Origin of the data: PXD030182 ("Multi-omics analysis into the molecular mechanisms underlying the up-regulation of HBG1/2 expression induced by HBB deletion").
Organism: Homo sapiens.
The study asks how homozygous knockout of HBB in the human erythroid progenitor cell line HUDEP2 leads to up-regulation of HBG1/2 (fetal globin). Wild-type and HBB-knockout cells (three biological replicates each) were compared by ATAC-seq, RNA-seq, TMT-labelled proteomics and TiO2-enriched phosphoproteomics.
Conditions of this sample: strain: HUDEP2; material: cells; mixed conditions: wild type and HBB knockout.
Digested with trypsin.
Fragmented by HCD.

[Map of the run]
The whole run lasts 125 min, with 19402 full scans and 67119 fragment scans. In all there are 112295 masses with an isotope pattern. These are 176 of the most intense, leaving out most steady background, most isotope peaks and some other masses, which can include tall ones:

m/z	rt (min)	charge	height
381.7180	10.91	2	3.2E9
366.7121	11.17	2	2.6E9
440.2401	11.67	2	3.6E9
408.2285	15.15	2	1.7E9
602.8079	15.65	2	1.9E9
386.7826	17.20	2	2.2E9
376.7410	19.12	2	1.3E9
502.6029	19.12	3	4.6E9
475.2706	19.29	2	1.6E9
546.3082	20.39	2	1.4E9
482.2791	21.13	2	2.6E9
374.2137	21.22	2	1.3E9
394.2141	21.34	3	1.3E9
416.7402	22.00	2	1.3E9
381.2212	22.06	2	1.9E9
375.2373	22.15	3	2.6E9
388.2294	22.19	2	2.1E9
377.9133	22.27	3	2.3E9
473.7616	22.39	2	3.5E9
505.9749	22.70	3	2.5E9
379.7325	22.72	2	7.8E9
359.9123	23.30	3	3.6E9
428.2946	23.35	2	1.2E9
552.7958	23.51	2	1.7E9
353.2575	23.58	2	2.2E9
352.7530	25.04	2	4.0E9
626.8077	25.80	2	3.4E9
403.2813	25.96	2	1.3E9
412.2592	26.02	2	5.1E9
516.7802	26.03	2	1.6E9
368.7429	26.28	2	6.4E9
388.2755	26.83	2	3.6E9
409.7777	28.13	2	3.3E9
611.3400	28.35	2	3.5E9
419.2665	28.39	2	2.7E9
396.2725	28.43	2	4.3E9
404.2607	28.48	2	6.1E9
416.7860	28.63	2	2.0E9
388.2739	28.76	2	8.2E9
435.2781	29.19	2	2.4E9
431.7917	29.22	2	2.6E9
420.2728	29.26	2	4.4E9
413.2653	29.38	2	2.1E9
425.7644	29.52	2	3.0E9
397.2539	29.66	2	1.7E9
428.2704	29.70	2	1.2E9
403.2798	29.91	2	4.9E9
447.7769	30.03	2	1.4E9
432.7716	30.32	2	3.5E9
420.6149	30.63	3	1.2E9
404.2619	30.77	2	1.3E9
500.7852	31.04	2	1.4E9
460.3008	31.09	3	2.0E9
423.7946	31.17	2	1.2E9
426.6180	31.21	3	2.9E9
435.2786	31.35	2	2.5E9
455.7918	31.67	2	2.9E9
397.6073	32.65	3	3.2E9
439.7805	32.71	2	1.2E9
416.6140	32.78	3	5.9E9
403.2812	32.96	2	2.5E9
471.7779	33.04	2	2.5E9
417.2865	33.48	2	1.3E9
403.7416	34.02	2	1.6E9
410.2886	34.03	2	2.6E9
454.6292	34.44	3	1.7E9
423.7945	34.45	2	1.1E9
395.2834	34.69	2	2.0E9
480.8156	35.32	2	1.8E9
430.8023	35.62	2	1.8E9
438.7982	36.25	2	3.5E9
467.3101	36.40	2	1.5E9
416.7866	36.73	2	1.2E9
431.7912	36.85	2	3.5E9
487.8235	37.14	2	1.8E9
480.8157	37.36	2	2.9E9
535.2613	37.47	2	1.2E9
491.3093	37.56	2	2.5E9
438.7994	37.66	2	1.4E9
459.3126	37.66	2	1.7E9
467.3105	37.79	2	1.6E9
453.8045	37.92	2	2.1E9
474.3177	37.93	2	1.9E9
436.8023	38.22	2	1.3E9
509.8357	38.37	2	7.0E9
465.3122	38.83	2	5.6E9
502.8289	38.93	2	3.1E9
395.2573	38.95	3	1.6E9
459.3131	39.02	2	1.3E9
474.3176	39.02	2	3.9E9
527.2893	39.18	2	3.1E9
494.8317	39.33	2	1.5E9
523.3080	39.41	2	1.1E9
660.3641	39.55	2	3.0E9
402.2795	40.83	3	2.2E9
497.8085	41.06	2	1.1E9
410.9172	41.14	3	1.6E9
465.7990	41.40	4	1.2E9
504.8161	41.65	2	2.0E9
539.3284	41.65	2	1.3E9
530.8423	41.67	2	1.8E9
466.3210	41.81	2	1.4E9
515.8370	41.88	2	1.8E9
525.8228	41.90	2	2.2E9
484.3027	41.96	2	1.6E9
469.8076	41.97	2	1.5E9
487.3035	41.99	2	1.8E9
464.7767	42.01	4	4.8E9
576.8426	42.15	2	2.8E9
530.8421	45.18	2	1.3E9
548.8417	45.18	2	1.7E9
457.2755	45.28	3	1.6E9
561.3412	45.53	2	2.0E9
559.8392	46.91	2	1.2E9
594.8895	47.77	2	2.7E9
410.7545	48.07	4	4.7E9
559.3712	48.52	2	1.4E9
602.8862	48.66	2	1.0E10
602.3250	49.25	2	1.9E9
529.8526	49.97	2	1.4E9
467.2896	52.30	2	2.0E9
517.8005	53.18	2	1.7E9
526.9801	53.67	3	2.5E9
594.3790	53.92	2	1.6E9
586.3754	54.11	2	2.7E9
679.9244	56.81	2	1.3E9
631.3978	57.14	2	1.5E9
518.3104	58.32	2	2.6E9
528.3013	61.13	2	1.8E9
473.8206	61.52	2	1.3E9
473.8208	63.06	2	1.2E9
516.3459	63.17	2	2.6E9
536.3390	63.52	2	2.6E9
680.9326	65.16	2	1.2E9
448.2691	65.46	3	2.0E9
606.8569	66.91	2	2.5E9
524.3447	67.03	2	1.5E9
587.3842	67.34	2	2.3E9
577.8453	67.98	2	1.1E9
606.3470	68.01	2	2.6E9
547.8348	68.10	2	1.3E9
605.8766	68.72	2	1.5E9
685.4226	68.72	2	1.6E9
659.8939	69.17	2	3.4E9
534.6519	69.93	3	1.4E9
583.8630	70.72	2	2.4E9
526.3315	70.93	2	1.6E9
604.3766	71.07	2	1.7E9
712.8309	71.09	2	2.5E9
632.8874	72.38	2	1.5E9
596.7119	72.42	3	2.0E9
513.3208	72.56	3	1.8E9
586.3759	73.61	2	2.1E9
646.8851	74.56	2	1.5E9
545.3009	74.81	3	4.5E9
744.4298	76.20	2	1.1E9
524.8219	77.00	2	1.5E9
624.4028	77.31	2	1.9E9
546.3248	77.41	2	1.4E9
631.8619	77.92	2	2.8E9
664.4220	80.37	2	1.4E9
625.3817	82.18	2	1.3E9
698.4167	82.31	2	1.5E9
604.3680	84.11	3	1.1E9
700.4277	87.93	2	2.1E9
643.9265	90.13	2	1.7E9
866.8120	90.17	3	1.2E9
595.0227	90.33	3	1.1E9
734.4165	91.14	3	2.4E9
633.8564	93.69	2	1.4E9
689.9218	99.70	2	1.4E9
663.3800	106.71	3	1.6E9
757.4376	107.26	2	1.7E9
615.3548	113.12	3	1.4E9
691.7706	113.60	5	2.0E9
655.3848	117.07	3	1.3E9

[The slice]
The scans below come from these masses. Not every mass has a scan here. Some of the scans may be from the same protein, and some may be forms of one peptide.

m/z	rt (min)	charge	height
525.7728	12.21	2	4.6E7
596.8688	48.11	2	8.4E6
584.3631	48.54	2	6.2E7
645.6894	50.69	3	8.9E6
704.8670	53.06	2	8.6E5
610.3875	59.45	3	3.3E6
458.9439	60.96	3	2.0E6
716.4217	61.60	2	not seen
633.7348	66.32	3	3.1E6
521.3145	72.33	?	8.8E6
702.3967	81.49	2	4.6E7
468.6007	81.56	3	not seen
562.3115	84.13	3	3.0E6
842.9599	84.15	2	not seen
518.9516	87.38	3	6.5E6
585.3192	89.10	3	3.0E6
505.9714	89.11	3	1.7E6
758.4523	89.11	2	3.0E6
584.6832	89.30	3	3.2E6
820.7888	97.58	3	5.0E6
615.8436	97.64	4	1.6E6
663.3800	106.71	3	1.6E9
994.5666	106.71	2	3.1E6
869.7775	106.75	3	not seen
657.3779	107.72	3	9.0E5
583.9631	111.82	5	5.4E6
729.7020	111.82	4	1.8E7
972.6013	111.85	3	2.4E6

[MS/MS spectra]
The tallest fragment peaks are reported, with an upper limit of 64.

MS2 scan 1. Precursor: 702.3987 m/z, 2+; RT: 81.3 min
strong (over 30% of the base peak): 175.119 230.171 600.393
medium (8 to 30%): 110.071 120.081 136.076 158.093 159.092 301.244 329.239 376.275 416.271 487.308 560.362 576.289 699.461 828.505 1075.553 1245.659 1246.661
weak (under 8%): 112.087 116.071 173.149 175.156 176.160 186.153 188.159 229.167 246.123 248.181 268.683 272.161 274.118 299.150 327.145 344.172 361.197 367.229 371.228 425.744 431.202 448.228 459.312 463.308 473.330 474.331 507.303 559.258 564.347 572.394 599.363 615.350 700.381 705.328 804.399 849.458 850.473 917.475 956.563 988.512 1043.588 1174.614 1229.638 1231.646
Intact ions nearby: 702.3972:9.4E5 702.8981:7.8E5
Interpreted peaks: 175.119 (y1 +R), 361.197 (y2 +W), 448.228 (y3 +S), 576.289 (y4 +Q), 705.328 (y5 +E), 804.399 (y6 +V), 917.475 (y7 +I), 988.512 (y8 +A), 1075.553 (y9 +S), 329.239 (b1 +[TMT6plex]-V), 416.271 (b2 +S), 487.308 (b3 +A), 600.393 (b4 +I), 699.461 (b5 +V), 828.505 (b6 +E), 956.563 (b7 +Q), 1043.588 (b8 +S), 158.093 (y1-NH3), 344.172 (y2-NH3), 431.202 (y3-NH3), 559.258 (y4-NH3), 301.244 (a1), 459.312 (a3), 572.394 (a4), 246.123 (internal SW-CO), 272.161 (internal SAI), 274.118 (internal SW), 371.228 (internal SAIV), 112.087 (imm R-NH3), 159.092 (imm W), 230.171 (tag ion)
Proposed sequence: [TMT6plex]-VSAIVEQSWR
Probability correct: 0.99
Protein: Ubiquitin-conjugating enzyme E2 A (UBE2A, P49459)

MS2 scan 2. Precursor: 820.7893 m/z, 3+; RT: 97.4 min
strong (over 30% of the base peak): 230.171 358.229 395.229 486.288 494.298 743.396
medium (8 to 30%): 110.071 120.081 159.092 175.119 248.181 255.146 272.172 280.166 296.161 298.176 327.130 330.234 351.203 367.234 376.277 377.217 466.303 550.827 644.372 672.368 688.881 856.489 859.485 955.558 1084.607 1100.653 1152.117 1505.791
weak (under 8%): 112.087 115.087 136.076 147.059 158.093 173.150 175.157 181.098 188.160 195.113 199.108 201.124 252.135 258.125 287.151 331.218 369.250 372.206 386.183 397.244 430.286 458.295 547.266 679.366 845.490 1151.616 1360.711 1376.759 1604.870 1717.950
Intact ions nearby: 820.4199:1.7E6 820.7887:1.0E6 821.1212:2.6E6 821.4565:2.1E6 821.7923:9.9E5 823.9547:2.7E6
Interpreted peaks: 175.119 (y1 +R), 272.172 (y2 +P), 547.266 (y4 +TC[+71.0371]), 1100.653 (y7 +K[+229.1629]PV), 550.827 (y7(2+)), 1376.759 (y9 +FE), 688.881 (y9(2+)), 1505.791 (y10 +E), 1604.870 (y11 +V), 358.229 (b1 +[+229.1629]-Q), 486.288 (b2 +Q), 672.368 (b3 +W), 856.489 (b5 +AL), 955.558 (b6 +V), 1084.607 (b7 +E), 1360.711 (b9 +FE), 859.485 (b10(2+) +K[+229.1629]), 158.093 (y1-NH3), 255.146 (y2-NH3), 330.234 (a1), 458.295 (a2), 644.372 (a3), 201.124 (internal VT), 258.125 (internal WA), 280.166 (internal PVT-H2O), 298.176 (internal PVT), 386.183 (internal QWA), 112.087 (imm R-NH3), 120.081 (imm F), 159.092 (imm W), 230.171 (tag ion)
Proposed sequence: [+229.1629]-QQWALVEFEK[+229.1629]PVTC[+71.0371]PR
Probability correct: 0.90
Protein: Selenocysteine-specific elongation factor (EEFSEC, P57772)

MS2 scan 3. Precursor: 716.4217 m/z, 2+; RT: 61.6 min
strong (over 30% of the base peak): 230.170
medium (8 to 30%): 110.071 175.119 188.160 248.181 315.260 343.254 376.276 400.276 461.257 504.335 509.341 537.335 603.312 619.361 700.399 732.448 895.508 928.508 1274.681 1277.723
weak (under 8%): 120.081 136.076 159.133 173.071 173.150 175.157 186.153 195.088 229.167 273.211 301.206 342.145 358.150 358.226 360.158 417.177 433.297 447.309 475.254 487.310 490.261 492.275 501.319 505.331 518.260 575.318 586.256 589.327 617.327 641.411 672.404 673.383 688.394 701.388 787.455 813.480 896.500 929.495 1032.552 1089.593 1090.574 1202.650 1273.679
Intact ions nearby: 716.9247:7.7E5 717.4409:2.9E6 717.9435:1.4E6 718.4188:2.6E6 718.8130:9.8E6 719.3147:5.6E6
Interpreted peaks: 376.276 (y1 +K[TMT6plex]), 504.335 (y2 +Q), 619.361 (y3 +D), 732.448 (y4 +I), 895.508 (y5 +Y), 400.276 (b2 +[TMT6plex]-GL), 537.335 (b3 +H), 700.399 (b4 +Y), 813.480 (b5 +I), 928.508 (b6 +D), 487.310 (y2-NH3), 509.341 (a3), 672.404 (a4), 110.071 (imm H), 136.076 (imm Y), 230.170 (tag ion)
Proposed sequence: [TMT6plex]-GLHYIDQK[TMT6plex]
Probability correct: 0.60
Not ruled out: [TMT6plex]-GLHYDIQK[TMT6plex] (0.10)

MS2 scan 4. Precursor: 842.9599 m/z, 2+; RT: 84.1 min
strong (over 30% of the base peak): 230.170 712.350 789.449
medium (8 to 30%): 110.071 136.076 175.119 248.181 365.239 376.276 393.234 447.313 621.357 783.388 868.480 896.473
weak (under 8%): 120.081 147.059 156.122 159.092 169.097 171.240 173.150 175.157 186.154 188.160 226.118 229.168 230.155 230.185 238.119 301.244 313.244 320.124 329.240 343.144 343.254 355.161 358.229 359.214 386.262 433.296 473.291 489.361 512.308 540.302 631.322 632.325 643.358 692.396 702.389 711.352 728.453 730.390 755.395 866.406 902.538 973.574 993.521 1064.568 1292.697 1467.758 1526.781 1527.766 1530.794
Interpreted peaks: 376.276 (y1 +K[+229.1629]), 447.313 (y2 +A), 621.357 (y3 +C[+71.0371]), 692.396 (y4 +A), 789.449 (y5 +P), 902.538 (y6 +L), 973.574 (y7 +A), 1292.697 (y10 +FGD), 393.234 (b1 +[+229.1629]-Y), 540.302 (b2 +F), 712.350 (b4 +GD), 783.388 (b5 +A), 896.473 (b6 +L), 993.521 (b7 +P), 1064.568 (b8 +A), 365.239 (a1), 512.308 (a2), 755.395 (a5), 868.480 (a6), 169.097 (internal PA), 320.124 (internal FGD), 343.144 (internal PAC[+71.0371]), 120.081 (imm F), 136.076 (imm Y), 230.170 (tag ion)
Proposed sequence: [+229.1629]-YFGDALPAC[+71.0371]AK[+229.1629]
Probability correct: 0.90
Protein: ATP-dependent DNA helicase Q5 (RECQL5, O94762)

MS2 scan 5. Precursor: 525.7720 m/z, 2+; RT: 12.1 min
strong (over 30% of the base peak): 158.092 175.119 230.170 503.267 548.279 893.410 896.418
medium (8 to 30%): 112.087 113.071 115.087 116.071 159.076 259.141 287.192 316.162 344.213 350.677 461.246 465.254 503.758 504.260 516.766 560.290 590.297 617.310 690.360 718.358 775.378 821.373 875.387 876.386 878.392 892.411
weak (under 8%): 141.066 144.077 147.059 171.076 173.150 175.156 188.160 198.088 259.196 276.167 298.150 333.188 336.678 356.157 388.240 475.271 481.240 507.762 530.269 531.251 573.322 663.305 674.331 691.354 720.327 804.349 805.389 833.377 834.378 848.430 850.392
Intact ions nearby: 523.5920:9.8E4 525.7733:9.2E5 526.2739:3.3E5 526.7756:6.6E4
Interpreted peaks: 175.119 (y1 +R), 276.167 (y2 +T), 333.188 (y3 +G), 548.279 (y6 +GGT), 663.305 (y7 +D), 287.192 (b1 +[TMT6plex]-G), 388.240 (b2 +T), 503.267 (b3 +D), 560.290 (b4 +G), 617.310 (b5 +G), 718.358 (b6 +T), 775.378 (b7 +G), 158.092 (y1-NH3), 259.141 (y2-NH3), 316.162 (y3-NH3), 530.269 (y6-H2O), 531.251 (y6-NH3), 259.196 (a1), 475.271 (a3), 690.360 (a6), 516.766 (prec-H2O(2+)), 141.066 (internal GT-H2O), 159.076 (internal GT), 112.087 (imm R-NH3), 230.170 (tag ion)
Proposed sequence: [TMT6plex]-GTDGGTGTR
Probability correct: 0.99
Protein: Leucine-rich repeats and immunoglobulin-like domains protein 2 (LRIG2, O94898)

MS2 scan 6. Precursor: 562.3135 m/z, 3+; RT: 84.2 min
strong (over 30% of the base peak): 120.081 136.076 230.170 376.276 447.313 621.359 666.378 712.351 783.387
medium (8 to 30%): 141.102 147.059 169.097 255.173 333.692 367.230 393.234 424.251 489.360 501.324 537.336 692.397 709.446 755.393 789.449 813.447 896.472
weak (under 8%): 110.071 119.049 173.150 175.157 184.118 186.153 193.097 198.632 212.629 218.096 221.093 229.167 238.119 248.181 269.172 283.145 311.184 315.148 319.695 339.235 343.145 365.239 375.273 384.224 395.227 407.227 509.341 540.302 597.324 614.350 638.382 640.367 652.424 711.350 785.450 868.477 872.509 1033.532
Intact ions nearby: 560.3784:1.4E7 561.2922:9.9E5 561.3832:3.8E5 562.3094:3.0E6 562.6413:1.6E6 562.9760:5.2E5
The same neutral mass as scan 4, at another charge and at about the same time. Recurring here: that scan's b4, b5, b6, y1, y2, y3, y4 and y5.
Interpreted peaks: 376.276 (y1 +K[+229.1629]), 447.313 (y2 +A), 621.359 (y3 +C[+71.0371]), 311.184 (y3(2+)), 692.397 (y4 +A), 789.449 (y5 +P), 395.227 (y5(2+)), 393.234 (b1 +[+229.1629]-Y), 540.302 (b2 +F), 597.324 (b3 +G), 712.351 (b4 +D), 783.387 (b5 +A), 896.472 (b6 +L), 365.239 (a1), 755.393 (a5), 868.477 (a6), 141.102 (internal PA-CO), 169.097 (internal PA), 343.145 (internal PAC[+71.0371]), 120.081 (imm F), 136.076 (imm Y), 230.170 (tag ion)
Proposed sequence: [+229.1629]-YFGDALPAC[+71.0371]AK[+229.1629]
Probability correct: 0.90
Protein: ATP-dependent DNA helicase Q5 (RECQL5, O94762)
Likely interfering peptide: [TMT6plex]-HGLEFYGYIK[TMT6plex] (3+), giving 424.251 (b2), 489.360 (y2), 537.336 (b3), 652.424 (y3), 666.378 (b4), 709.446 (y4), 813.447 (b5), 872.509 (y5), 1033.532 (b7)

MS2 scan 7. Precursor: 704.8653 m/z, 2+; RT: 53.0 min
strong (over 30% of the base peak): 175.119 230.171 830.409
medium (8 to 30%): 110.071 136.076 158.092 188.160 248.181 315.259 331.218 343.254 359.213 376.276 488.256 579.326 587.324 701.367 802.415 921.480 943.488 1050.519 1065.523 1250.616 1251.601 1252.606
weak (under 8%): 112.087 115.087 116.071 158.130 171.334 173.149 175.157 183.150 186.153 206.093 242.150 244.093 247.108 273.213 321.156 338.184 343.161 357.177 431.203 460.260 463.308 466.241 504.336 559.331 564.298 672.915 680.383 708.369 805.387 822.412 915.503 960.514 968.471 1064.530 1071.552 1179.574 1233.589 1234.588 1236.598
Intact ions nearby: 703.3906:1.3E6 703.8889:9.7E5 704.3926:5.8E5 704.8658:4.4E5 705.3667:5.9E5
Interpreted peaks: 175.119 (y1 +R), 338.184 (y2 +Y), 466.241 (y3 +Q), 579.326 (y4 +L), 708.369 (y5 +E), 822.412 (y6 +N), 921.480 (y7 +V), 1050.519 (y8 +E), 359.213 (b1 +[TMT6plex]-E), 488.256 (b2 +E), 587.324 (b3 +V), 701.367 (b4 +N), 830.409 (b5 +E), 943.488 (b6 +L), 1071.552 (b7 +Q), 158.092 (y1-NH3), 321.156 (y2-NH3), 805.387 (y6-NH3), 331.218 (a1), 460.260 (a2), 559.331 (a3), 802.415 (a5), 915.503 (a6), 343.161 (internal EVN), 357.177 (internal NEL), 112.087 (imm R-NH3), 136.076 (imm Y), 230.171 (tag ion)
Proposed sequence: [TMT6plex]-EEVNELQYR
Probability correct: 0.99
Protein: Protein Spindly (SPDL1, Q96EA4)

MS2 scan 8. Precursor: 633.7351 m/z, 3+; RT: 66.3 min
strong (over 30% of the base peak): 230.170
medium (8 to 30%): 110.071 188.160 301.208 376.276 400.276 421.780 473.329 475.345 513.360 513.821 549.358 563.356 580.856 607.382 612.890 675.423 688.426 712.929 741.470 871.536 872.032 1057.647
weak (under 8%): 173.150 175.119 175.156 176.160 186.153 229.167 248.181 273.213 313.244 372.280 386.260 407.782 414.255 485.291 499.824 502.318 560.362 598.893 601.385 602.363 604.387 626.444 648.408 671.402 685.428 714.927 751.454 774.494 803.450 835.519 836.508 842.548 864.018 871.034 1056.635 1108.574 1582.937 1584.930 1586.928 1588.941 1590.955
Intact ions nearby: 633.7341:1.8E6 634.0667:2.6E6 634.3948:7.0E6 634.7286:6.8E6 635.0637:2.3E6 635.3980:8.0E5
Interpreted peaks: 376.276 (y1 +K[TMT6plex]), 475.345 (y2 +V), 604.387 (y3 +E), 675.423 (y4 +A), 774.494 (y5 +V), 1057.647 (y8 +PSV), 414.255 (b2 +[TMT6plex]-PS), 485.291 (b3 +A), 842.548 (b4 +K[TMT6plex]), 421.780 (b4(2+)), 513.821 (b6(2+) +PS), 563.356 (b7(2+) +V), 612.890 (b8(2+) +V), 648.408 (b9(2+) +A), 712.929 (b10(2+) +E), 386.260 (a2), 230.170 (tag ion)
Proposed sequence: [TMT6plex]-PSAK[TMT6plex]PSVVAEVK[TMT6plex]
Probability correct: 0.99
Protein: ATP-dependent DNA helicase Q5 (RECQL5, O94762)

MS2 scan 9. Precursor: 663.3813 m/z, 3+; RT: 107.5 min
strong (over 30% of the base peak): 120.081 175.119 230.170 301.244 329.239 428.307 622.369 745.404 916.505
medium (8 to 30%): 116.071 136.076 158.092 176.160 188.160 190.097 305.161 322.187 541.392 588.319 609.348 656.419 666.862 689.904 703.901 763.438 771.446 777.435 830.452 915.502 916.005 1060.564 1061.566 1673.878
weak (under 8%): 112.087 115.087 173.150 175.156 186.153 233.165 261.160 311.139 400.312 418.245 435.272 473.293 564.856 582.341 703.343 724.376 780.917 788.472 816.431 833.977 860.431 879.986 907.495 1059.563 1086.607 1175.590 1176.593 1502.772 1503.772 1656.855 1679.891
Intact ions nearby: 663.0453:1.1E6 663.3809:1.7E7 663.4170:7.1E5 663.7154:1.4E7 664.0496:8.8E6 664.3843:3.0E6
Interpreted peaks: 175.119 (y1 +R), 322.187 (y2 +F), 435.272 (y3 +L), 582.341 (y4 +F), 745.404 (y5 +Y), 860.431 (y6 +D), 609.348 (y7(2+) +K[TMT6plex]), 666.862 (y8(2+) +D), 724.376 (y9(2+) +D), 780.917 (y10(2+) +L), 830.452 (y11(2+) +V), 329.239 (b1 +[TMT6plex]-V), 428.307 (b2 +V), 541.392 (b3 +L), 656.419 (b4 +D), 771.446 (b5 +D), 564.856 (b6(2+) +K[TMT6plex]), 622.369 (b7(2+) +D), 703.901 (b8(2+) +Y), 777.435 (b9(2+) +F), 833.977 (b10(2+) +L), 158.092 (y1-NH3), 305.161 (y2-NH3), 418.245 (y3-NH3), 301.244 (a1), 400.312 (a2), 233.165 (internal FL-CO), 261.160 (internal FL), 311.139 (internal YF), 473.293 (internal DK[TMT6plex]), 588.319 (internal DDK[TMT6plex]), 703.343 (internal DDK[TMT6plex]D), 112.087 (imm R-NH3), 120.081 (imm F), 136.076 (imm Y), 230.170 (tag ion)
Proposed sequence: [TMT6plex]-VVLDDK[TMT6plex]DYFLFR
Probability correct: 0.99
Protein: 10 kDa heat shock protein, mitochondrial (HSPE1, P61604)

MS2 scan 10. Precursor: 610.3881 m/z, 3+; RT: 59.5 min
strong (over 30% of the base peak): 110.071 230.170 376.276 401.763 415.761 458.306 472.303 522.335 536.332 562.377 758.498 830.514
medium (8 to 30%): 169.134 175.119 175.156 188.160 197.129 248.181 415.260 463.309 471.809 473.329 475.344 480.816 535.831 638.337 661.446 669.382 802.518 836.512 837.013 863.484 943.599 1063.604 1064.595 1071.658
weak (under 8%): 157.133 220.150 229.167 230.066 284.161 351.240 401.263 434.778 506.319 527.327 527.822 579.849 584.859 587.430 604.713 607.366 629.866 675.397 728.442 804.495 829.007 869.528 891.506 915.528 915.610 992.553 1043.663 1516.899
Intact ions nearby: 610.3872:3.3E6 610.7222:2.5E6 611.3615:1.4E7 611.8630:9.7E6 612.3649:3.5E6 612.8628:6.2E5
Interpreted peaks: 376.276 (y1 +K[TMT6plex]), 475.344 (y2 +V), 562.377 (y3 +S), 661.446 (y4 +V), 758.498 (y5 +P), 587.430 (b1 +[TMT6plex]-K[TMT6plex]), 351.240 (b3(2+) +GG), 830.514 (b4 +E), 415.761 (b4(2+)), 943.599 (b5 +I), 472.303 (b5(2+)), 1071.658 (b6 +Q), 536.332 (b6(2+)), 584.859 (b7(2+) +P), 869.528 (y6-NH3), 434.778 (y6-H2O(2+)), 527.327 (b6-H2O(2+)), 527.822 (b6-NH3(2+)), 802.518 (a4), 915.610 (a5), 1043.663 (a6), 604.713 (prec-NH3(3+)), 169.134 (internal PV-CO), 197.129 (internal PV), 284.161 (internal PVS), 230.170 (tag ion)
Proposed sequence: [TMT6plex]-K[TMT6plex]GGEIQPVSVK[TMT6plex]
Probability correct: 0.99
Protein: 10 kDa heat shock protein, mitochondrial (HSPE1, P61604)

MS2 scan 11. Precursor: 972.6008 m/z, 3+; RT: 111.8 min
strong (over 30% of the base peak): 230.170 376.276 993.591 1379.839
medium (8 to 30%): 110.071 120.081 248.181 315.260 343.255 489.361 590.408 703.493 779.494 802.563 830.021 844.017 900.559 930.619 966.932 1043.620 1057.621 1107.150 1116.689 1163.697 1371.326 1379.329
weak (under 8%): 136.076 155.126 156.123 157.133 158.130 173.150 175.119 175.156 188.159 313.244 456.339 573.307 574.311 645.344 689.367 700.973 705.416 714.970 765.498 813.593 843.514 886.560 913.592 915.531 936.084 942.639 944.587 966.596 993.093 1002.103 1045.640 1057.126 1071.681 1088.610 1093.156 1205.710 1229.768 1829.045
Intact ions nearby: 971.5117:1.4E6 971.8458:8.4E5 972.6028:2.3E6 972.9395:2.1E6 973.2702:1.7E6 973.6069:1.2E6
Interpreted peaks: 376.276 (y1 +K[TMT6plex]), 489.361 (y2 +L), 590.408 (y3 +T), 703.493 (y4 +L), 802.563 (y5 +V), 930.619 (y6 +Q), 1045.640 (y7 +D), 1116.689 (y8 +A), 1229.768 (y9 +L), 343.255 (b1 +[TMT6plex]-L), 456.339 (b2 +L), 813.593 (b3 +K[TMT6plex]), 942.639 (b4 +E), 1071.681 (b5 +E), 714.970 (b6(2+) +K[TMT6plex]), 779.494 (b7(2+) +E), 844.017 (b8(2+) +E), 900.559 (b9(2+) +L), 936.084 (b10(2+) +A), 993.591 (b11(2+) +D), 1057.621 (b12(2+) +Q), 1107.150 (b13(2+) +V), 1163.697 (b14(2+) +L), 913.592 (y6-NH3), 1205.710 (b15-NH3(2+)), 315.260 (a1), 966.596 (prec-H2O(3+)), 966.932 (prec-NH3(3+)), 230.170 (tag ion)
Proposed sequence: [TMT6plex]-LLK[TMT6plex]EEK[TMT6plex]EELADQVLTLK[TMT6plex]
Probability correct: 0.99
Protein: E3 ubiquitin-protein ligase BRE1A (RNF20, Q5VTR2)

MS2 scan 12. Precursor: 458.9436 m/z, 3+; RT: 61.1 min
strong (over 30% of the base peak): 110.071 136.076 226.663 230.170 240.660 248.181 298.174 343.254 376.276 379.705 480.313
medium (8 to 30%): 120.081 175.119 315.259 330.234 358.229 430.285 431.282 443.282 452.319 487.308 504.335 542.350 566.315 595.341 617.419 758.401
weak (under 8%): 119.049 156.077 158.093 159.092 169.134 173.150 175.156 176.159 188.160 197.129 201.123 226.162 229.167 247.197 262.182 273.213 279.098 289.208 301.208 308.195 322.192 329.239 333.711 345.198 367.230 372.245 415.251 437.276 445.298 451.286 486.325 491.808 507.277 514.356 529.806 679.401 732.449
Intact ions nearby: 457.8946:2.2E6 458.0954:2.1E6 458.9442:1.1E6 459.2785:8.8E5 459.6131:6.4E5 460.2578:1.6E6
Interpreted peaks: 376.276 (y1 +K[TMT6plex]), 504.335 (y2 +Q), 617.419 (y3 +I), 732.449 (y4 +D), 343.254 (b1 +[TMT6plex]-L), 480.313 (b2 +H), 240.660 (b2(2+)), 322.192 (b3(2+) +Y), 758.401 (b4 +D), 379.705 (b4(2+)), 486.325 (y2-H2O), 487.308 (y2-NH3), 315.259 (a1), 452.319 (a2), 279.098 (internal YD), 110.071 (imm H), 136.076 (imm Y), 230.170 (tag ion)
Proposed sequence: [TMT6plex]-LHYDIQK[TMT6plex]
Probability correct: 0.85
Not ruled out: [TMT6plex]-LHYDLQK[TMT6plex] (0.10)
Protein: 5'-nucleotidase domain-containing protein 2 (NT5DC2, Q9H857) (or a close relative)

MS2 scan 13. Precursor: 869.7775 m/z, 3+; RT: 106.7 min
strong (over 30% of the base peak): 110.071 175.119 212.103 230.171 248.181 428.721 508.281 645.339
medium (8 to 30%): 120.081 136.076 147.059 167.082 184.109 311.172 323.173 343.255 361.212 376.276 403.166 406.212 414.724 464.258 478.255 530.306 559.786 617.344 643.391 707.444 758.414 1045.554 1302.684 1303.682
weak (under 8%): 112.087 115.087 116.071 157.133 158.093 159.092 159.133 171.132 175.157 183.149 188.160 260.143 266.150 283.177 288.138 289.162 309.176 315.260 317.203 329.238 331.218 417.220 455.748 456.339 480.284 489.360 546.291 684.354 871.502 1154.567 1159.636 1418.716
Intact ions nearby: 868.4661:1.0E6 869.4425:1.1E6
Interpreted peaks: 175.119 (y1 +R), 289.162 (y2 +N), 417.220 (y3 +Q), 530.306 (y4 +L), 643.391 (y5 +I), 758.414 (y6 +D), 871.502 (y7 +L), 1045.554 (y8 +C[+71.0371]), 1302.684 (y11 +GSI), 361.212 (b1 +[+229.1629]-M), 508.281 (b2 +F), 645.339 (b3 +H), 323.173 (b3(2+)), 428.721 (b5(2+) +PN), 478.255 (b6(2+) +V), 559.786 (b7(2+) +Y), 158.093 (y1-NH3), 480.284 (a2), 617.344 (a3), 184.109 (internal PN-CO), 212.103 (internal PN), 260.143 (internal IC[+71.0371]-CO), 288.138 (internal IC[+71.0371]), 311.172 (internal PNV), 403.166 (internal C[+71.0371]LD), 110.071 (imm H), 112.087 (imm R-NH3), 120.081 (imm F), 136.076 (imm Y), 230.171 (tag ion), 1303.682 (y11 M+1)
Proposed sequence: [+229.1629]-MFHPNVYADGSIC[+71.0371]LDILQNR via the M+1 peak
Probability correct: 0.90
Protein: Ubiquitin-conjugating enzyme E2 A (UBE2A, P49459) (or a close relative)

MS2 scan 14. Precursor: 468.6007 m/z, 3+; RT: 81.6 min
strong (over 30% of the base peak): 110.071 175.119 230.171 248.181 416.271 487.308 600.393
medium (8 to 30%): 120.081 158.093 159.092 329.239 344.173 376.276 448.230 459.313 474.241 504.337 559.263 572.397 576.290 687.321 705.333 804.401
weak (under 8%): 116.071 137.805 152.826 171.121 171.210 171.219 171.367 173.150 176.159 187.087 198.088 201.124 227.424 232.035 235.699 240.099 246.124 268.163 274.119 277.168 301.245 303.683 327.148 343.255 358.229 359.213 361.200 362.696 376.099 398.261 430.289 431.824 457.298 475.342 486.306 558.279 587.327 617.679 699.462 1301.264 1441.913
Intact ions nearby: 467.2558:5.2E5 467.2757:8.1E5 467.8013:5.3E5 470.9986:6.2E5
Same neutral mass as scan 1, in a different charge state and at about the same time. Recurring here: that scan's b4, b5, y1, y2, y3, y4, y5 and y6.
Interpreted peaks: 175.119 (y1 +R), 361.200 (y2 +W), 448.230 (y3 +S), 576.290 (y4 +Q), 705.333 (y5 +E), 804.401 (y6 +V), 329.239 (b1 +[TMT6plex]-V), 416.271 (b2 +S), 487.308 (b3 +A), 600.393 (b4 +I), 699.462 (b5 +V), 158.093 (y1-NH3), 344.173 (y2-NH3), 558.279 (y4-H2O), 559.263 (y4-NH3), 687.321 (y5-H2O), 398.261 (b2-H2O), 301.245 (a1), 459.313 (a3), 572.397 (a4), 246.124 (internal SW-CO), 274.119 (internal SW), 159.092 (imm W), 230.171 (tag ion)
Proposed sequence: [TMT6plex]-VSAIVEQSWR
Probability correct: 0.99
Protein: Ubiquitin-conjugating enzyme E2 A (UBE2A, P49459)

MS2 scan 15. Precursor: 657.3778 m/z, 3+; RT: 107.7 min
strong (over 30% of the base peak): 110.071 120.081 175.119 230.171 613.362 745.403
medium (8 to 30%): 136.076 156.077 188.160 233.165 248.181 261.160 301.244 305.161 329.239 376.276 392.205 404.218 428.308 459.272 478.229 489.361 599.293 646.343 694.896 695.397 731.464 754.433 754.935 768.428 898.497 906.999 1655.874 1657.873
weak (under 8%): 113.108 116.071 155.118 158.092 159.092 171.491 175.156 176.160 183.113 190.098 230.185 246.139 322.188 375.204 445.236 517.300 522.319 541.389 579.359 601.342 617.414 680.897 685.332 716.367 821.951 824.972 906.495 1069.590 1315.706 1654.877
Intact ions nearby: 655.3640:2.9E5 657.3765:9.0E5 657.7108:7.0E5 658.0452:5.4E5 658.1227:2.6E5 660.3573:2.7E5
Interpreted peaks: 175.119 (y1 +R), 322.188 (y2 +F), 745.403 (y5 +YFL), 329.239 (b1 +[TMT6plex]-V), 428.308 (b2 +V), 541.389 (b3 +L), 613.362 (b7(2+)), 694.896 (b8(2+) +Y), 768.428 (b9(2+) +F), 824.972 (b10(2+) +L), 898.497 (b11(2+) +F), 158.092 (y1-NH3), 305.161 (y2-NH3), 301.244 (a1), 685.332 (internal D[Dehydrated]DK[TMT6plex]D), 120.081 (imm F), 136.076 (imm Y), 230.171 (tag ion), 695.397 (b8(2+) M+1)
Proposed sequence: [TMT6plex]-VVLD[Dehydrated]DK[TMT6plex]DYFLFR
Probability correct: 0.35
Not ruled out: [TMT6plex]-VVLDD[Dehydrated]K[TMT6plex]DYFLFR (0.25); [TMT6plex]-VVLDDK[TMT6plex]D[Dehydrated]YFLFR (0.25)
Protein: 10 kDa heat shock protein, mitochondrial (HSPE1, P61604)

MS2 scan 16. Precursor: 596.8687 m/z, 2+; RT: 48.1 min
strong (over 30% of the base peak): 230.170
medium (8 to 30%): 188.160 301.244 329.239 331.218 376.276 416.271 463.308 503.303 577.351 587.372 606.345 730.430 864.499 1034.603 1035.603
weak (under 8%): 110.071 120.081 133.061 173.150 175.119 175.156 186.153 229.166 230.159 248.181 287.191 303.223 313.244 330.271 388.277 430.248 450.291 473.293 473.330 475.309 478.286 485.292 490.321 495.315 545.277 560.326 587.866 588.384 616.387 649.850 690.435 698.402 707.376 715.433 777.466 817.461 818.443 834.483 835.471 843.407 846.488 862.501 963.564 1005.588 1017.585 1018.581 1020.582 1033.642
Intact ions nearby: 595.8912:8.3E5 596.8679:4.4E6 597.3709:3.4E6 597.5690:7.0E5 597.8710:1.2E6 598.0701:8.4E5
Interpreted peaks: 376.276 (y1 +K[TMT6plex]), 463.308 (y2 +S), 577.351 (y3 +N), 690.435 (y4 +L), 777.466 (y5 +S), 864.499 (y6 +S), 329.239 (b1 +[TMT6plex]-V), 416.271 (b2 +S), 503.303 (b3 +S), 616.387 (b4 +L), 730.430 (b5 +N), 817.461 (b6 +S), 560.326 (y3-NH3), 846.488 (y6-H2O), 485.292 (b3-H2O), 301.244 (a1), 388.277 (a2), 475.309 (a3), 587.866 (prec-H2O(2+)), 230.170 (tag ion)
Proposed sequence: [TMT6plex]-VSSLNSK[TMT6plex]
Probability correct: 0.99
Protein: ATP-dependent DNA helicase Q5 (RECQL5, O94762) (or a close relative)

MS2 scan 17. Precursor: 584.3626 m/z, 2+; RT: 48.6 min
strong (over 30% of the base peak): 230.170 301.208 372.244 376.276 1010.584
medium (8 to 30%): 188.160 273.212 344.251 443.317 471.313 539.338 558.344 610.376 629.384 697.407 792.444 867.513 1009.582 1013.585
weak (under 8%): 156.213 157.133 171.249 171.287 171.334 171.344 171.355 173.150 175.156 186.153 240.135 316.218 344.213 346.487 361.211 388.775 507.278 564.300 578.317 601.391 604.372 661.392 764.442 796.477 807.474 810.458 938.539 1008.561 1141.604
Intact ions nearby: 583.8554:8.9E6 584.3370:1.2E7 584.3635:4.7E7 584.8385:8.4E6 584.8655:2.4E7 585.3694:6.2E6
Interpreted peaks: 376.276 (y1 +K[TMT6plex]), 539.338 (y2 +Y), 610.376 (y3 +A), 697.407 (y4 +S), 796.477 (y5 +V), 867.513 (y6 +A), 301.208 (b1 +[TMT6plex]-A), 372.244 (b2 +A), 471.313 (b3 +V), 558.344 (b4 +S), 629.384 (b5 +A), 792.444 (b6 +Y), 273.212 (a1), 344.251 (a2), 443.317 (a3), 601.391 (a5), 230.170 (tag ion)
Proposed sequence: [TMT6plex]-AAVSAYK[TMT6plex]
Probability correct: 0.99
Protein: Peptidyl-tRNA hydrolase 2, mitochondrial (PTRH2, Q9Y3E5)

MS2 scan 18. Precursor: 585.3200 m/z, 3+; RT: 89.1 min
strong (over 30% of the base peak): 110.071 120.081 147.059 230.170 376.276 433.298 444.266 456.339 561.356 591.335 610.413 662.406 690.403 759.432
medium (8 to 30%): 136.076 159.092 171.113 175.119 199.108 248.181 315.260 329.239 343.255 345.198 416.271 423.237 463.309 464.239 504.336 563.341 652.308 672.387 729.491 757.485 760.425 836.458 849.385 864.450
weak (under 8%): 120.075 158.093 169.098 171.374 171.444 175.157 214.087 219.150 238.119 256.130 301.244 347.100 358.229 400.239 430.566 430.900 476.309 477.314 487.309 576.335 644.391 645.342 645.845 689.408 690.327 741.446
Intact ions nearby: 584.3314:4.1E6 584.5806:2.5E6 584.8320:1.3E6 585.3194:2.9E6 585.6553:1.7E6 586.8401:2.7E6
Interpreted peaks: 376.276 (y1 +K[+229.1629]), 433.298 (y2 +G), 504.336 (y3 +A), 561.356 (y4 +G), 662.406 (y5 +T), 345.198 (b1 +[+229.1629]-D), 444.266 (b2 +V), 591.335 (b3 +F), 690.403 (b4 +V), 864.450 (b5 +C[+71.0371]), 487.309 (y3-NH3), 644.391 (y5-H2O), 741.446 (y6-H2O), 672.387 (b4-H2O), 416.271 (a2), 563.341 (a3), 836.458 (a5), 171.113 (internal PT-CO), 199.108 (internal PT), 238.119 (internal PTG-H2O), 256.130 (internal PTG), 120.081 (imm F), 230.170 (tag ion)
Proposed sequence: [+229.1629]-DVFVC[+71.0371]MPTGAGK[+229.1629]
Probability correct: 0.90
Protein: ATP-dependent DNA helicase Q5 (RECQL5, O94762)

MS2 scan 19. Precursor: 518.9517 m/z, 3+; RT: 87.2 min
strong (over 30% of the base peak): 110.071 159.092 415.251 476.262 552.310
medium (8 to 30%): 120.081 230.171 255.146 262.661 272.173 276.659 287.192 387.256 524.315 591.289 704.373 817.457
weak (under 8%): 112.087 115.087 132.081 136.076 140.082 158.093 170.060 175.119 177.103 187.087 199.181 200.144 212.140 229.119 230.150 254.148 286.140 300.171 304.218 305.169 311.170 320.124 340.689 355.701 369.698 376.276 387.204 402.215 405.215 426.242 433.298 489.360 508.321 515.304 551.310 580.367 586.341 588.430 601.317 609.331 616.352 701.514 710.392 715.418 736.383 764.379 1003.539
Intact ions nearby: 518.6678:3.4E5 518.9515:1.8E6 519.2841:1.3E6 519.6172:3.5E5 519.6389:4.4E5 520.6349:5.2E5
Interpreted peaks: 175.119 (y1 +R), 272.173 (y2 +P), 476.262 (y4 +GF), 591.289 (y5 +D), 704.373 (y6 +L), 817.457 (y7 +L), 1003.539 (y8 +W), 287.192 (b1 +[TMT6plex]-G), 415.251 (b2 +Q), 552.310 (b3 +H), 276.659 (b3(2+)), 369.698 (b4(2+) +W), 426.242 (b5(2+) +L), 158.093 (y1-NH3), 255.146 (y2-NH3), 402.215 (y3-NH3), 387.256 (a2), 524.315 (a3), 229.119 (internal LD), 286.140 (internal LDG), 300.171 (internal WL), 320.124 (internal DGF), 110.071 (imm H), 112.087 (imm R-NH3), 120.081 (imm F), 159.092 (imm W), 230.171 (tag ion)
Proposed sequence: [TMT6plex]-GQHWLLDGFPR
Probability correct: 0.99
Protein: Adenylate kinase 4, mitochondrial (AK4, P27144)
Likely interfering peptide: [TMT6plex]-DGLTVHLVIK[TMT6plex] (3+), giving 376.276 (y1), 489.360 (y2), 515.304 (b3), 588.430 (y3), 616.352 (b4), 701.514 (y4), 715.418 (b5)

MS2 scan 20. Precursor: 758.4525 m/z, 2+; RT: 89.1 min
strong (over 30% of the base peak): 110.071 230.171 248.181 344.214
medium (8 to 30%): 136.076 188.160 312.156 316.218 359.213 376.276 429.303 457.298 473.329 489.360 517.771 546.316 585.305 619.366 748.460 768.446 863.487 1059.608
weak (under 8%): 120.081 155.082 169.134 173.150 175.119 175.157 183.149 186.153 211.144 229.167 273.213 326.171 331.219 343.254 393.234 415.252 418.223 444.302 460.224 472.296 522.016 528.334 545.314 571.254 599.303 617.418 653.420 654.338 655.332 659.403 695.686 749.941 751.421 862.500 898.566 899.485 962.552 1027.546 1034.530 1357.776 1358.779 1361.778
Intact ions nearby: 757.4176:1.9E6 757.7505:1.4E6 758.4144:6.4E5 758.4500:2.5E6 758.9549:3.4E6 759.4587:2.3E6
Interpreted peaks: 376.276 (y1 +K[TMT6plex]), 489.360 (y2 +L), 617.418 (y3 +Q), 748.460 (y4 +M), 863.487 (y5 +D), 962.552 (y6 +V), 1059.608 (y7 +P), 344.214 (b1 +[TMT6plex]-N), 457.298 (b2 +L), 653.420 (b4 +PV), 768.446 (b5 +D), 899.485 (b6 +M), 1027.546 (b7 +Q), 751.421 (b5-NH3), 316.218 (a1), 429.303 (a2), 749.941 (prec-NH3(2+)), 312.156 (internal PVD), 571.254 (internal PVDMQ), 230.171 (tag ion)
Proposed sequence: [TMT6plex]-NLPVDMQLK[TMT6plex]
Probability correct: 0.99
Protein: Protein Spindly (SPDL1, Q96EA4)

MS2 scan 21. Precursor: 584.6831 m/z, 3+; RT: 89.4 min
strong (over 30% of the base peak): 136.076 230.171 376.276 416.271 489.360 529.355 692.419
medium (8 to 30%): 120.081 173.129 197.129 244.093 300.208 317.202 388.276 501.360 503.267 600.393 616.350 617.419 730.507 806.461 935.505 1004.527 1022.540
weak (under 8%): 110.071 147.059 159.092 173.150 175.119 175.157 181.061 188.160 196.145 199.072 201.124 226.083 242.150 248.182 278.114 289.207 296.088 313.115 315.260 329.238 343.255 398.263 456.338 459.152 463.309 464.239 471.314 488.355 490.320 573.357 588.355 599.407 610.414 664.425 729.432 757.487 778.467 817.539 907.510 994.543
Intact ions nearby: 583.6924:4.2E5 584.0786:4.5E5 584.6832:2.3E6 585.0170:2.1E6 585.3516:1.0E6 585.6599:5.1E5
Interpreted peaks: 376.276 (y1 +K[TMT6plex]), 489.360 (y2 +L), 617.419 (y3 +Q), 730.507 (y4 +L), 817.539 (y5 +S), 317.202 (b1 +[TMT6plex]-S), 416.271 (b2 +V), 529.355 (b3 +L), 692.419 (b4 +Y), 806.461 (b5 +N), 935.505 (b6 +E), 1022.540 (b7 +S), 599.407 (y3-H2O), 600.393 (y3-NH3), 398.263 (b2-H2O), 1004.527 (b7-H2O), 289.207 (a1), 388.276 (a2), 501.360 (a3), 664.425 (a4), 778.467 (a5), 907.510 (a6), 994.543 (a7), 173.129 (internal SL-CO), 201.124 (internal SL), 226.083 (internal NE-H2O), 242.150 (internal LQ), 244.093 (internal NE), 278.114 (internal YN), 136.076 (imm Y), 230.171 (tag ion)
Proposed sequence: [TMT6plex]-SVLYNESLQLK[TMT6plex]
Probability correct: 0.99
Protein: E3 ubiquitin-protein ligase BRE1A (RNF20, Q5VTR2)

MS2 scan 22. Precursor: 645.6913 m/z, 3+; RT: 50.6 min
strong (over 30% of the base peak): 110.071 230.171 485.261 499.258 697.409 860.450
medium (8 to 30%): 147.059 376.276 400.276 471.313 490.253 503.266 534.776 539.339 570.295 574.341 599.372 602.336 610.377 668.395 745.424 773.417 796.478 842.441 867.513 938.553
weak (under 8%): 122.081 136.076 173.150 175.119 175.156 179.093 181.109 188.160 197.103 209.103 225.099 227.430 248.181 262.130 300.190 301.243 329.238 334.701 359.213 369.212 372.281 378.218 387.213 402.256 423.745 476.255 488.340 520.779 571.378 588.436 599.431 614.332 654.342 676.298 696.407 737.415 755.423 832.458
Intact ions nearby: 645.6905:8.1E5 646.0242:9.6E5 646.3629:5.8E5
Relative to scan 17, the neutral mass is about 767.34 Da heavier. The peaks in common include scan 17's y1, y2, y3, y4, y5 and y6.
Interpreted peaks: 376.276 (y1 +K[+229.1629]), 539.339 (y2 +Y), 610.377 (y3 +A), 697.409 (y4 +S), 796.478 (y5 +V), 867.513 (y6 +A), 938.553 (y7 +A), 329.238 (b1 +[+229.1629]-V), 400.276 (b2 +A), 471.313 (b3 +A), 599.372 (b4 +Q), 773.417 (b5 +C[+71.0371]), 860.450 (b6 +S), 499.258 (b7(2+) +H), 534.776 (b8(2+) +A), 570.295 (b9(2+) +A), 842.441 (b6-H2O), 490.253 (b7-H2O(2+)), 654.342 (b11-H2O(2+)), 301.243 (a1), 372.281 (a2), 571.378 (a4), 745.424 (a5), 832.458 (a6), 181.109 (internal HA-CO), 197.103 (internal SH-CO), 209.103 (internal HA), 225.099 (internal SH), 110.071 (imm H), 136.076 (imm Y), 230.171 (tag ion)
Proposed sequence: [+229.1629]-VAAQC[+71.0371]SHAAVSAYK[+229.1629]
Probability correct: 0.90
Protein: Peptidyl-tRNA hydrolase 2, mitochondrial (PTRH2, Q9Y3E5)

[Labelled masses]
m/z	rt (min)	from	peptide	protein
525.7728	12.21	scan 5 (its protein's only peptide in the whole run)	[TMT6plex]-GTDGGTGTR	LRIG2 (rests on one peptide)
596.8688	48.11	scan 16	[TMT6plex]-VSSLNSK[TMT6plex]	RECQL5 (or a close relative)
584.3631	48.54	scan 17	[TMT6plex]-AAVSAYK[TMT6plex]	PTRH2
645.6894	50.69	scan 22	[+229.1629]-VAAQC[+71.0371]SHAAVSAYK[+229.1629]	PTRH2
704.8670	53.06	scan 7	[TMT6plex]-EEVNELQYR	SPDL1
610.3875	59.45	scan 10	[TMT6plex]-K[TMT6plex]GGEIQPVSVK[TMT6plex]	HSPE1
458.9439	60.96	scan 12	[TMT6plex]-LHYDIQK[TMT6plex]	NT5DC2 (or a close relative)
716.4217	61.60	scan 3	[TMT6plex]-GLHYIDQK[TMT6plex] (uncertain)	-
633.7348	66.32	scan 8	[TMT6plex]-PSAK[TMT6plex]PSVVAEVK[TMT6plex]	RECQL5
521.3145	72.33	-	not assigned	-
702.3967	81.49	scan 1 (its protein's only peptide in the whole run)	[TMT6plex]-VSAIVEQSWR	UBE2A (rests on one peptide)
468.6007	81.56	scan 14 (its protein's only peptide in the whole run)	[TMT6plex]-VSAIVEQSWR	UBE2A (rests on one peptide)
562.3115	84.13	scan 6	[+229.1629]-YFGDALPAC[+71.0371]AK[+229.1629]	RECQL5
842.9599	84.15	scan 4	[+229.1629]-YFGDALPAC[+71.0371]AK[+229.1629]	RECQL5
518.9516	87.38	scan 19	[TMT6plex]-GQHWLLDGFPR	AK4
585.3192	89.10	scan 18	[+229.1629]-DVFVC[+71.0371]MPTGAGK[+229.1629]	RECQL5
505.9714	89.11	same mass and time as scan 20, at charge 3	[TMT6plex]-NLPVDMQLK[TMT6plex]	SPDL1
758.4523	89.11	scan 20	[TMT6plex]-NLPVDMQLK[TMT6plex]	SPDL1
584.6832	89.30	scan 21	[TMT6plex]-SVLYNESLQLK[TMT6plex]	RNF20
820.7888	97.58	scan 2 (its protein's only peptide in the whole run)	[+229.1629]-QQWALVEFEK[+229.1629]PVTC[+71.0371]PR	EEFSEC (rests on one peptide)
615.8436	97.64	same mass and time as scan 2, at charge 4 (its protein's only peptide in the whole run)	[+229.1629]-QQWALVEFEK[+229.1629]PVTC[+71.0371]PR	EEFSEC (rests on one peptide)
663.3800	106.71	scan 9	[TMT6plex]-VVLDDK[TMT6plex]DYFLFR	HSPE1
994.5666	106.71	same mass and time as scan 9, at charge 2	[TMT6plex]-VVLDDK[TMT6plex]DYFLFR	HSPE1
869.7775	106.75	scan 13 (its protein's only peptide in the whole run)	[+229.1629]-MFHPNVYADGSIC[+71.0371]LDILQNR via the M+1 peak	UBE2A (or a close relative) (rests on one peptide)
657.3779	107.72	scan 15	[TMT6plex]-VVLD[Dehydrated]DK[TMT6plex]DYFLFR (site uncertain)	HSPE1
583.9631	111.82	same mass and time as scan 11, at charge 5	[TMT6plex]-LLK[TMT6plex]EEK[TMT6plex]EELADQVLTLK[TMT6plex]	RNF20
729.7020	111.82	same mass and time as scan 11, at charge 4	[TMT6plex]-LLK[TMT6plex]EEK[TMT6plex]EELADQVLTLK[TMT6plex]	RNF20
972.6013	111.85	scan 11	[TMT6plex]-LLK[TMT6plex]EEK[TMT6plex]EELADQVLTLK[TMT6plex]	RNF20

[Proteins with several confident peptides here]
- Scans 1, 13 and 14: 2 peptides of Ubiquitin-conjugating enzyme E2 A (UBE2A, P49459). These scans cover residues 76-95 and 141-150 of its 152 residues. 1 of the peptides could also come from a close relative.
- Scans 4, 6, 8, 16 and 18: 4 peptides of ATP-dependent DNA helicase Q5 (RECQL5, O94762). These scans cover residues 47-58, 97-103, 419-429 and 873-884 of its 991 residues. 1 of the peptides could also come from a close relative.
- Scans 7 and 20: 2 peptides of Protein Spindly (SPDL1, Q96EA4). These scans cover residues 182-190 and 519-527 of its 605 residues.
- Scans 9, 10 and 15: 2 peptides of 10 kDa heat shock protein, mitochondrial (HSPE1, P61604). These scans cover residues 56-66 and 81-92 of its 102 residues.
- Scans 11 and 21: 2 peptides of E3 ubiquitin-protein ligase BRE1A (RNF20, Q5VTR2). These scans cover residues 389-399 and 776-792 of its 975 residues.
- Scans 17 and 22: 2 peptides of Peptidyl-tRNA hydrolase 2, mitochondrial (PTRH2, Q9Y3E5). These scans cover residues 82-95 of its 179 residues.